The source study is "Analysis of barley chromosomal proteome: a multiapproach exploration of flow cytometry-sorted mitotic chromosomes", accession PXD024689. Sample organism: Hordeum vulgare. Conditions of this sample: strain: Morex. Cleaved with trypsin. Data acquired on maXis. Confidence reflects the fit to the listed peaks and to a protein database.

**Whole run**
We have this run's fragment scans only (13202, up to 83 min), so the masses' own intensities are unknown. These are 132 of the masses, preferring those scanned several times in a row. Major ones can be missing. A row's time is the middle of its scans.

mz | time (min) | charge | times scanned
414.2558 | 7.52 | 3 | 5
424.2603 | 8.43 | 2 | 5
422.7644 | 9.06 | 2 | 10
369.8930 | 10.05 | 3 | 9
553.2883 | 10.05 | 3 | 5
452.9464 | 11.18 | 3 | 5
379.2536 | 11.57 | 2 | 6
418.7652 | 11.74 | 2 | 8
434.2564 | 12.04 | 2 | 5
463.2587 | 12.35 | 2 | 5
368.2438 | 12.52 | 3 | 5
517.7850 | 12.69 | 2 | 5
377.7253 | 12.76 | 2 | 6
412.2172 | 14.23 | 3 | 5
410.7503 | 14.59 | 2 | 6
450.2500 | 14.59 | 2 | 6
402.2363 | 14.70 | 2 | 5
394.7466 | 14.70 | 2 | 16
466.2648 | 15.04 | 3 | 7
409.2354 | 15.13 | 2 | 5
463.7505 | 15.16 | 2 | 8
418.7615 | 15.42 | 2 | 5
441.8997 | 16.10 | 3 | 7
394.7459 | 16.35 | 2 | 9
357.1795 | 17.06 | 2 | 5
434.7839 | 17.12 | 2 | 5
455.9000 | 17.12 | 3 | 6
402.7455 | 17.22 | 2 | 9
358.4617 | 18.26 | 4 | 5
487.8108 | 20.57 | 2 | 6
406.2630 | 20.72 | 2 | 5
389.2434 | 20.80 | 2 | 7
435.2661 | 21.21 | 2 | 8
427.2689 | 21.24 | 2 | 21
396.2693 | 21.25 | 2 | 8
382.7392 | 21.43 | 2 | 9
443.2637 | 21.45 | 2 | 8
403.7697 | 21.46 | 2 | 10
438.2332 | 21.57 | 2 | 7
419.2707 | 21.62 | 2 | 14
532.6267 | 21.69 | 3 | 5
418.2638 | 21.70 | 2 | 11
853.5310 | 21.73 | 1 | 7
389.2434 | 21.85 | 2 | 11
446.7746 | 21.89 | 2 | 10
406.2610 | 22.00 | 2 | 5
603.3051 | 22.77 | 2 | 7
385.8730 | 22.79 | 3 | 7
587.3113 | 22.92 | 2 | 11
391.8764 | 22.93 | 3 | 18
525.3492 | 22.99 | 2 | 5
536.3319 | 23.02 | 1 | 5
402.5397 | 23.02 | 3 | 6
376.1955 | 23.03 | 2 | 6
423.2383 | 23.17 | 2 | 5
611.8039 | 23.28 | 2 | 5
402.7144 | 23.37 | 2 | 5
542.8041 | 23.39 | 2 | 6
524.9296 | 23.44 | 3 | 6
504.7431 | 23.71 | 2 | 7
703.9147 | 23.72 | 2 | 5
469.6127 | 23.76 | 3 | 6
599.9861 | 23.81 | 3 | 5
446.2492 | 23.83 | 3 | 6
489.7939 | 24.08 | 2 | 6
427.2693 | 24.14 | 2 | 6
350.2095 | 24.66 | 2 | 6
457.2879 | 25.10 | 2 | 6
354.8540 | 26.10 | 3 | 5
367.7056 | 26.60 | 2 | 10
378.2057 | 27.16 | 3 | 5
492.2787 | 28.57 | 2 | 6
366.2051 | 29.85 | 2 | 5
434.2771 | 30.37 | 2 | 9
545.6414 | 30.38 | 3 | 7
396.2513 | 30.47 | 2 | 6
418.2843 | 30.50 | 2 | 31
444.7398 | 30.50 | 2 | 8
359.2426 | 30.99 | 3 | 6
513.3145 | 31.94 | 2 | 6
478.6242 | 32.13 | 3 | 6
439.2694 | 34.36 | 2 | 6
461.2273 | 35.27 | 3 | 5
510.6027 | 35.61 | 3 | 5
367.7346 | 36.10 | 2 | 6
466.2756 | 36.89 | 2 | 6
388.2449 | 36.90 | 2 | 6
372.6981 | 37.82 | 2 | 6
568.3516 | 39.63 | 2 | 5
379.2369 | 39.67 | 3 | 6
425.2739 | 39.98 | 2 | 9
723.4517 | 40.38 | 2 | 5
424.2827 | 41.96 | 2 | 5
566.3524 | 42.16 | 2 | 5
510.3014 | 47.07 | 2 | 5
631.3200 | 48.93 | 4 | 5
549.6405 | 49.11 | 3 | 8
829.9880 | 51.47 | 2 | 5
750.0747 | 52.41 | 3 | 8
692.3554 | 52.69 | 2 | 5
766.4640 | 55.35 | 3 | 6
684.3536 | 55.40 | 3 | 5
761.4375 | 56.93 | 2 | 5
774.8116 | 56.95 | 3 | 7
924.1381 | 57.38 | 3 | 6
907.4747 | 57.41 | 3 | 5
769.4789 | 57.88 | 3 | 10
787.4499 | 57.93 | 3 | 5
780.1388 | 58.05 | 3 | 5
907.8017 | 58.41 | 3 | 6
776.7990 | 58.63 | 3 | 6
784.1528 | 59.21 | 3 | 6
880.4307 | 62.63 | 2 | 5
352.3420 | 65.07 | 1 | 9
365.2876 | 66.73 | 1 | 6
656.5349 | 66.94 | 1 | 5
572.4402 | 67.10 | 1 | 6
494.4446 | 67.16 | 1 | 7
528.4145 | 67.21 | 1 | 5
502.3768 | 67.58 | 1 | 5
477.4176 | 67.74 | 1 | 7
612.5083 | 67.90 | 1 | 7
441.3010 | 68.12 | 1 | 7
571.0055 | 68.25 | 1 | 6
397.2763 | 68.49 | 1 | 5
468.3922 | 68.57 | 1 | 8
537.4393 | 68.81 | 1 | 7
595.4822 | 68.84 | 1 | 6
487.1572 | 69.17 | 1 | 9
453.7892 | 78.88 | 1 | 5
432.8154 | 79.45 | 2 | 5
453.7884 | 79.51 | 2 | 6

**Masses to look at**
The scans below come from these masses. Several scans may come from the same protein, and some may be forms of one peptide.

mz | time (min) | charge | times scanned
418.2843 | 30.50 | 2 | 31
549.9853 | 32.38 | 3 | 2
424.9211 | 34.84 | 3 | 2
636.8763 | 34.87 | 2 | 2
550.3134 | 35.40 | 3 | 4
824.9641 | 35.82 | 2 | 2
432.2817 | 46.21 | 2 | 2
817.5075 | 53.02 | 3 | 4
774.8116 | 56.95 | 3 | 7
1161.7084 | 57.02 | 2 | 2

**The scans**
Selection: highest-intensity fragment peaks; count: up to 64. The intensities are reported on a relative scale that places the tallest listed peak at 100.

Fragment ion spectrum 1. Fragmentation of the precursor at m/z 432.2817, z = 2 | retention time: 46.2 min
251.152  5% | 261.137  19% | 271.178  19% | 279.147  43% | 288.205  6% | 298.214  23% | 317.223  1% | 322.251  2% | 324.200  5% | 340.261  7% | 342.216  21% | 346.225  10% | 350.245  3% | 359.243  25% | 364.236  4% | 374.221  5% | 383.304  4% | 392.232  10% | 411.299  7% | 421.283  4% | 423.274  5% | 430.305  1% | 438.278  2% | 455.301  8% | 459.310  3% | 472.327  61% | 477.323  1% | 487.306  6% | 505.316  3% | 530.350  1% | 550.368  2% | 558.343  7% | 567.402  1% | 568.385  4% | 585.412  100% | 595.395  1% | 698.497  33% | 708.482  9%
Possible peptides:
#1 [+27.9949]-HLLLAIR (0.90)
Assigned peaks:
251.15,a2
261.14,b2-H2O
271.18,y2-NH3
279.15,b2
288.21,y2
298.21,internal LLA
340.26,internal LLL
342.22,y3-NH3
359.24,y3
364.24,a3
374.22,b3-H2O
392.23,b3
411.30,internal LLLA
423.27,parent-H2O 2+
455.30,y4-NH3
472.33,y4
477.32,a4
487.31,b4-H2O
505.32,b4
558.34,b5-H2O
568.39,y5-NH3
585.41,y5
698.50,y6

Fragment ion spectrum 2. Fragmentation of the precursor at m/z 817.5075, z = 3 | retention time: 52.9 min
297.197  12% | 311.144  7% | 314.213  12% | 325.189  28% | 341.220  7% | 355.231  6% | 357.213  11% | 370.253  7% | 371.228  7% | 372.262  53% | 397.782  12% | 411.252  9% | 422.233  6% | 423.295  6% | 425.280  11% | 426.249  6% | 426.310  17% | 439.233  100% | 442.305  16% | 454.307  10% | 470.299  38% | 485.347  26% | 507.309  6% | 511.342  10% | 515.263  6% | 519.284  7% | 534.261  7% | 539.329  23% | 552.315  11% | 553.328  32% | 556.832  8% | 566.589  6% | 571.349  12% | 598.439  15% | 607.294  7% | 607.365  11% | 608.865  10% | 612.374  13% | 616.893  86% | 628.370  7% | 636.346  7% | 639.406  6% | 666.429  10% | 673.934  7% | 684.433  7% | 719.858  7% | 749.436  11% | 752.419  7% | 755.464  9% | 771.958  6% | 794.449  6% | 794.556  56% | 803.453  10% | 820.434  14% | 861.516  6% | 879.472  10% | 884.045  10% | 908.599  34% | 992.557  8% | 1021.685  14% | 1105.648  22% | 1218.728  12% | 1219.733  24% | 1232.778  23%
Possible peptides:
#1 LLSGVTIAHGGVIPNINPVLLPKK (0.99)
Assigned peaks:
314.21,b3
325.19,internal IPN
355.23,y3-NH3
357.21,internal LSGV
371.23,b4
372.26,y3
397.78,y7 2+
439.23,internal PNIN
442.31,a5
470.30,b5
485.35,y4
511.34,y9 2+
553.33,b12 2+
571.35,b6
598.44,y5
616.89,y11 2+
666.43,b7-H2O
684.43,b7
755.46,b8
771.96,b16 2+
794.56,y7
884.05,y17 2+
908.60,y8
1021.69,y9
1105.65,b12
1218.73,b13
1232.78,y11

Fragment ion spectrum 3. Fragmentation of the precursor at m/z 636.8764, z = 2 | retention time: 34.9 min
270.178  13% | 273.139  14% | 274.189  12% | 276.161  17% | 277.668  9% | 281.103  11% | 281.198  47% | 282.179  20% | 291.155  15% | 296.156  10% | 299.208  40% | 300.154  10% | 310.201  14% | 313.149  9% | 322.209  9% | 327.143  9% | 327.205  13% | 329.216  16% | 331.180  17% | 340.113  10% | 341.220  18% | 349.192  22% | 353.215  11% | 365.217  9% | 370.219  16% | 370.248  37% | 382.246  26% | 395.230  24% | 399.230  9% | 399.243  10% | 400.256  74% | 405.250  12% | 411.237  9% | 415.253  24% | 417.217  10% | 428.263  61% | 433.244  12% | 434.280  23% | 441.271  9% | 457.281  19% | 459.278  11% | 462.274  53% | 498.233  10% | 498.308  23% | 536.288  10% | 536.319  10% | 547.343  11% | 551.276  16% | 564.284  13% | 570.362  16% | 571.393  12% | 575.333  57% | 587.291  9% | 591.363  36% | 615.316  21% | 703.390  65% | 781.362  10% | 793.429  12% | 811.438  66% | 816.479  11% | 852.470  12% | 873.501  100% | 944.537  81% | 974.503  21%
Possible peptides:
#1 SIKAGLQFPVGR (0.90)
Assigned peaks:
329.22,b3
370.25,internal IKAG
382.25,b4-H2O
400.26,b4
411.24,y4-NH3
428.26,y4
457.28,b5
570.36,b6
575.33,y5
703.39,y6
816.48,y7
873.50,y8
944.54,y9

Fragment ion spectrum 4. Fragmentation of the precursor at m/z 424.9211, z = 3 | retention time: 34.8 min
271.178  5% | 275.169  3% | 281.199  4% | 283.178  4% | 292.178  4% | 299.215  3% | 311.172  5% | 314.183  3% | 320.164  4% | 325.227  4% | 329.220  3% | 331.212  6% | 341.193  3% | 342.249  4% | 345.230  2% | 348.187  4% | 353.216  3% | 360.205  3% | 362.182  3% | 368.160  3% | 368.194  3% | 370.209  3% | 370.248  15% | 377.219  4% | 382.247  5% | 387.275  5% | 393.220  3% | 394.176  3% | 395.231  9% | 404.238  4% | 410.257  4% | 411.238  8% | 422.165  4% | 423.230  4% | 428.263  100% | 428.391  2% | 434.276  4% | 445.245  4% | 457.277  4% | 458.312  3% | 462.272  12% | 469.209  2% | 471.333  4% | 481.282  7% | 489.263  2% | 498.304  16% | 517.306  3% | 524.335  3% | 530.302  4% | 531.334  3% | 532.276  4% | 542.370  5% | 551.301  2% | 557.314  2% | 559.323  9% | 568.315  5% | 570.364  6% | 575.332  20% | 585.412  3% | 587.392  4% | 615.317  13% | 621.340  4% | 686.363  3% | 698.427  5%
The same neutral mass as scan 3, in a different charge state and at about the same time. The peaks in common include that scan's b3, b5, b6, y4 and y5.
Possible peptides:
#1 SIKAGLQFPVGR (0.99)
Assigned peaks:
314.18,y3-NH3
329.22,b3
331.21,y3
370.21,internal AGLQ
370.25,internal IKAG
382.25,b4-H2O
411.24,y4-NH3
428.26,y4
457.28,b5
542.37,a6
570.36,b6
575.33,y5
686.36,y6-NH3
698.43,b7

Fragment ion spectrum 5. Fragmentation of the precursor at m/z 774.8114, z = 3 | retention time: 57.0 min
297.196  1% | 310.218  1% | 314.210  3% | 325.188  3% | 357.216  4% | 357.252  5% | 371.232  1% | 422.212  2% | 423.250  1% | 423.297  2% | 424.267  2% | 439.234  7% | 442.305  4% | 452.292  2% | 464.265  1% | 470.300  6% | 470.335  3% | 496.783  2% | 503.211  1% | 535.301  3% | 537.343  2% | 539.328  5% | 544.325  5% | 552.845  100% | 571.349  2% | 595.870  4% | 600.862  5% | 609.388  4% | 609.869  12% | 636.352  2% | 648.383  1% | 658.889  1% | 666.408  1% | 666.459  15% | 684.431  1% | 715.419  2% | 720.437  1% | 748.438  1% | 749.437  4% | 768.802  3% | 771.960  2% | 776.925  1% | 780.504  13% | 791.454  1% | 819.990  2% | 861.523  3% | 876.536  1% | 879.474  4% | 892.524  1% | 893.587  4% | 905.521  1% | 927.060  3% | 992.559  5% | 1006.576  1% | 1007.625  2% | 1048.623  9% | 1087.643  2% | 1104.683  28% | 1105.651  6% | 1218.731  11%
Relative to scan 2, the neutral mass is about 128.09 Da lighter. Shared peaks include that scan's b3, b4, b5, b6, b7, b12, b13 and b16 2+. Shifted by that mass: scan 2's y4 to 357.25 (y3 here), y7 to 666.46 (y6 here), y8 to 780.50 (y7 here), y9 to 893.59 (y8 here), y11 to 1104.68 (y10 here).
Possible peptides:
#1 LLSGVTIAHGGVIPNINPVLLPK (0.99)
Assigned peaks:
314.21,b3
325.19,internal IPN
357.22,internal LSGV
357.25,y3
371.23,b4
423.30,internal PVLL
439.23,internal PNIN
442.31,a5
452.29,b5-H2O
470.30,b5
470.34,y4
544.33,b12-H2O 2+
552.85,y10 2+
571.35,b6
600.86,b13-H2O 2+
609.39,y11 2+
609.87,b13 2+
666.46,y6
684.43,b7
715.42,b15 2+
768.80,parent-H2O 3+
771.96,b16 2+
780.50,y7
819.99,y16 2+
876.54,y17 2+
892.52,b9
893.59,y8
927.06,y18 2+
1006.58,b11
1007.63,y9
1048.62,y21 2+
1087.64,b12-H2O
1104.68,y10
1105.65,b12
1218.73,b13

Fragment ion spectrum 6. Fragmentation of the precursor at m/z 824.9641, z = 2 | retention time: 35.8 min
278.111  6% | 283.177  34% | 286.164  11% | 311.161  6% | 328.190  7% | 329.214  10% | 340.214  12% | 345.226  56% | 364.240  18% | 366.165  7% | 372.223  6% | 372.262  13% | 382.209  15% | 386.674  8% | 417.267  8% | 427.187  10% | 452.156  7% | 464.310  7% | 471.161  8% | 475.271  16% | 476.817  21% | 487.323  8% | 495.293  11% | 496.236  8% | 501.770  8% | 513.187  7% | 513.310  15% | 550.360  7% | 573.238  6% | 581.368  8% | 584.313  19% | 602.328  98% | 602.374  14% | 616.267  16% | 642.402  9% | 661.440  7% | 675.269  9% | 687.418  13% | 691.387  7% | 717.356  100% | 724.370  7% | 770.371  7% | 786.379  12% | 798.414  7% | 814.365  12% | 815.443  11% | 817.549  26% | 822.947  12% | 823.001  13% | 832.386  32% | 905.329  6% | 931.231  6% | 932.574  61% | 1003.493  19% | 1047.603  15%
Possible peptides:
#1 HLLLAIRN[+0.9840]DQELGR (0.70)
Assigned peaks:
345.23,y3
364.24,b3
584.31,y5-H2O
602.33,y5
661.44,b6
691.39,y12-NH3 2+
717.36,y6
814.37,y7-H2O
817.55,b7
832.39,y7
932.57,b8
1047.60,b9

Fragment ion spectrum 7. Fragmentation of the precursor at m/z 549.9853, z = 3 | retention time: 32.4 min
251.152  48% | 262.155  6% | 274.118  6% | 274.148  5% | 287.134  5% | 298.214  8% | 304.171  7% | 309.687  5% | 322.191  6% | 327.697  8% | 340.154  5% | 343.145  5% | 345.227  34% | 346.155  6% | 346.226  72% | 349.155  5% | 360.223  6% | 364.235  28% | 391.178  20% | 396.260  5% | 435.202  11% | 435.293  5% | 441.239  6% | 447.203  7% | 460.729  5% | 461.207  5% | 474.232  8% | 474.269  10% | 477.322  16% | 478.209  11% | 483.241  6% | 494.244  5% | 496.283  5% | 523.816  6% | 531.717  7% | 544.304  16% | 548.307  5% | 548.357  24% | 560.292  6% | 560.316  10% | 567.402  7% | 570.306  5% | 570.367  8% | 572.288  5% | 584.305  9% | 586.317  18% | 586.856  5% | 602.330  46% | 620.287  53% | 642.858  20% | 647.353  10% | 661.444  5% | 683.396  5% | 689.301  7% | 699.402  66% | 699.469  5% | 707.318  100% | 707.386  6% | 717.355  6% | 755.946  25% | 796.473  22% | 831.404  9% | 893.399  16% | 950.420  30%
Possible peptides:
#1 HLLLAIRNDQELGR (0.99)
Assigned peaks:
251.15,b2
298.21,internal LLA
345.23,y3
346.23,b3-H2O
364.24,b3
474.27,y4
477.32,b4
523.82,b9 2+
544.30,parent-NH3 3+
548.36,b5
586.32,y10 2+
602.33,y5
642.86,y11 2+
661.44,b6
699.40,y12 2+
717.36,y6
755.95,y13 2+
831.40,y7
Probable second peptide in the scan: FGWSANMER [z=2] - b3 391.18, y3 435.20, b4 478.21, y5 620.29, y6 707.32, y7 893.40, y8 950.42

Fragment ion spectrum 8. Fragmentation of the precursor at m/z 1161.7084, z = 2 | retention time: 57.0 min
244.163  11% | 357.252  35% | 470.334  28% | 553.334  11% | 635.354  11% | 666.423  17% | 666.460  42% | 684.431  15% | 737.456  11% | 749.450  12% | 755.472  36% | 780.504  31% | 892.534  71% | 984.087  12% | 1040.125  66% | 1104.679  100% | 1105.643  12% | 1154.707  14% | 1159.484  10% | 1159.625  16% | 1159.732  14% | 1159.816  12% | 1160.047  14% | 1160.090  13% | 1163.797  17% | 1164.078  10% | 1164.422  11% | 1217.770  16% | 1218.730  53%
Same neutral mass as scan 5, at another charge and at about the same time. Recurring here: scan 5's b9, b12, b13, y3, y4, y6, y7 and y10.
Possible peptides:
#1 LLSGVTIAHGGVIPNINPVLLPK (0.90)
Assigned peaks:
244.16,y2
357.25,y3
470.33,y4
553.33,b6-H2O
635.35,internal PNINPV
666.42,b7-H2O
666.46,y6
684.43,b7
737.46,b8-H2O
755.47,b8
780.50,y7
892.53,b9
1040.13,b21 2+
1104.68,y10
1105.64,b12
1217.77,y11
1218.73,b13

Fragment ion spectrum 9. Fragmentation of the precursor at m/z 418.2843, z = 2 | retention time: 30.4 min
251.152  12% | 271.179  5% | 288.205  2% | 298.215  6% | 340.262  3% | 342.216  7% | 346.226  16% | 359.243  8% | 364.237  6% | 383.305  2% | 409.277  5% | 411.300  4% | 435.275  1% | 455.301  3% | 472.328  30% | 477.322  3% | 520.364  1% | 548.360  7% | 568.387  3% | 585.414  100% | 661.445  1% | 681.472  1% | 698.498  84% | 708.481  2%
Compared with scan 1, this peptide measures about 27.99 Da lighter. Shared peaks include that scan's y2, y3, y4, y5 and y6. Moved by the same mass: that scan's b2 to 251.15, b3 to 364.24, b4 to 477.32.
Possible peptides:
#1 HLLLAIR (0.98)
Assigned peaks:
251.15,b2
271.18,y2-NH3
288.21,y2
298.22,internal LLA
340.26,internal LLL
342.22,y3-NH3
346.23,b3-H2O
359.24,y3
364.24,b3
409.28,parent-H2O 2+
411.30,internal LLLA
455.30,y4-NH3
472.33,y4
477.32,b4
520.36,a5
548.36,b5
568.39,y5-NH3
585.41,y5
661.45,b6
681.47,y6-NH3
698.50,y6

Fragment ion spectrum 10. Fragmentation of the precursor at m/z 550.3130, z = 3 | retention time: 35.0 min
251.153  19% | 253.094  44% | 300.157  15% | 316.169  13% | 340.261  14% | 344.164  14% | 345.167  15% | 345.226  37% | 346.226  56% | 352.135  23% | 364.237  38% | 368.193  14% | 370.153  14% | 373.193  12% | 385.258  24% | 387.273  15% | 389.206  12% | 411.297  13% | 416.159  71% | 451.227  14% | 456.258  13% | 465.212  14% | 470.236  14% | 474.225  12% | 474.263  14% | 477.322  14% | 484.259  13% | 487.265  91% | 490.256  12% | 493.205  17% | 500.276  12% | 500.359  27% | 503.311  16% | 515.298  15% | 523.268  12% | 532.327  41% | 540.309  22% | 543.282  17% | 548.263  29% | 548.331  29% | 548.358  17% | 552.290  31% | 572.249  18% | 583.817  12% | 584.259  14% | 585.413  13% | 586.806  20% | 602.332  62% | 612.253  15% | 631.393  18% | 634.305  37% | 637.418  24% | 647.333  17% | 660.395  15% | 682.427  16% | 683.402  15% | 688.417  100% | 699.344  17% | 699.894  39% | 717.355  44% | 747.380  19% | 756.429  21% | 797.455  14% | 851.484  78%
Against scan 7, this peptide measures about 0.98 Da heavier. Recurring here: that scan's b2, b3, b4, b5, y3, y4, y5 and y6. Moved by the same mass, divided by the ion's charge: scan 7's y10 2+ to 586.81, y12 2+ to 699.89, y13 2+ to 756.43.
Possible peptides:
#1 HLLLAIRN[+0.9840]DQELGR (0.99)
Assigned peaks:
251.15,b2
300.16,internal ELG
340.26,internal LLL
345.23,y3
346.23,b3-H2O
364.24,b3
411.30,internal LLLA
456.26,y4-H2O
474.26,y4
477.32,b4
515.30,b9-H2O 2+
548.36,b5
586.81,y10 2+
602.33,y5
699.34,y6-H2O
699.89,y12 2+
717.36,y6
756.43,y13 2+

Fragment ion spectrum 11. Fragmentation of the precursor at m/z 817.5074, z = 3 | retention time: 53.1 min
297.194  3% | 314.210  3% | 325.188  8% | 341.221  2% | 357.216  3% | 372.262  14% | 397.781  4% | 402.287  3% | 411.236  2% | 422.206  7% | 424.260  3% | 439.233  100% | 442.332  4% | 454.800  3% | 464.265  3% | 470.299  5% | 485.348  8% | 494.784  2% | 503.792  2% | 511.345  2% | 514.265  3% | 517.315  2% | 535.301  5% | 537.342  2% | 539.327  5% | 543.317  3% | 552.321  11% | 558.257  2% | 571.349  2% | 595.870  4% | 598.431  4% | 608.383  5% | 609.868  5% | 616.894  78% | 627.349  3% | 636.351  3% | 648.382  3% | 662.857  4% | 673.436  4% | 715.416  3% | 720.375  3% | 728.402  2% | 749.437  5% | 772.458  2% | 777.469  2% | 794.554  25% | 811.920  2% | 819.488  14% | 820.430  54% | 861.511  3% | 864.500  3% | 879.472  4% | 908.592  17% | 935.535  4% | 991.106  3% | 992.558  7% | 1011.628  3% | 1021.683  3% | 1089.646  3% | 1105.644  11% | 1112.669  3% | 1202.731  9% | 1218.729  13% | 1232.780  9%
The same precursor as scan 2 and at about the same time. The peaks in common include that scan's y5, y7, y7 2+, y8, y9, y9 2+, y11 and y11 2+.
Possible peptides:
#1 LLSGVTIAHGGVIPNINPVLLPKK (0.99)
Assigned peaks:
314.21,b3
325.19,internal IPN
357.22,internal LSGV
372.26,y3
397.78,y7 2+
424.26,internal VIPN
439.23,internal PNIN
454.80,y8 2+
470.30,b5
485.35,y4
494.78,b11-H2O 2+
503.79,b11 2+
511.35,y9 2+
571.35,b6
598.43,y5
608.38,y11-NH3 2+
609.87,b13 2+
616.89,y11 2+
673.44,y12 2+
715.42,b15 2+
794.55,y7
908.59,y8
991.11,y19 2+
1021.68,y9
1105.64,b12
1112.67,y22 2+
1218.73,b13
1232.78,y11

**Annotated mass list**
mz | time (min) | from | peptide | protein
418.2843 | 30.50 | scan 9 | HLLLAIR | Histone H2A (A0A8I6WGR4)
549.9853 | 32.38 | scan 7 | HLLLAIRNDQELGR | Histone H2A (A0A8I6WGR4)
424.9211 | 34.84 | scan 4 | SIKAGLQFPVGR | Histone H2A (A0A8I6WGR4)
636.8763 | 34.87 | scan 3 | SIKAGLQFPVGR | Histone H2A (A0A8I6WGR4)
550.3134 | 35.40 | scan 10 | HLLLAIRN[+0.9840]DQELGR | Histone H2A (A0A8I6WGR4)
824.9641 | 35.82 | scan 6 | HLLLAIRN[+0.9840]DQELGR (uncertain) | Histone H2A (A0A8I6WGR4), if the peptide is right
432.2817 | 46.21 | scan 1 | [+27.9949]-HLLLAIR | Histone H2A (A0A8I6WGR4)
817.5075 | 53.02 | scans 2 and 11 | LLSGVTIAHGGVIPNINPVLLPKK | Histone H2A (A0A8I6WGR4)
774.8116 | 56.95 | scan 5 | LLSGVTIAHGGVIPNINPVLLPK | Histone H2A (A0A8I6WGR4)
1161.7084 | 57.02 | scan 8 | LLSGVTIAHGGVIPNINPVLLPK | Histone H2A (A0A8I6WGR4)

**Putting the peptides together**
- Scans 1, 2, 3, 4, 5, 7, 8, 9, 10 and 11: 5 peptides of Histone H2A (LOC123448093, A0A8I6WGR4). These scans cover residues 25-36 and 89-126 of its 161 residues. Scan 6 may belong here too.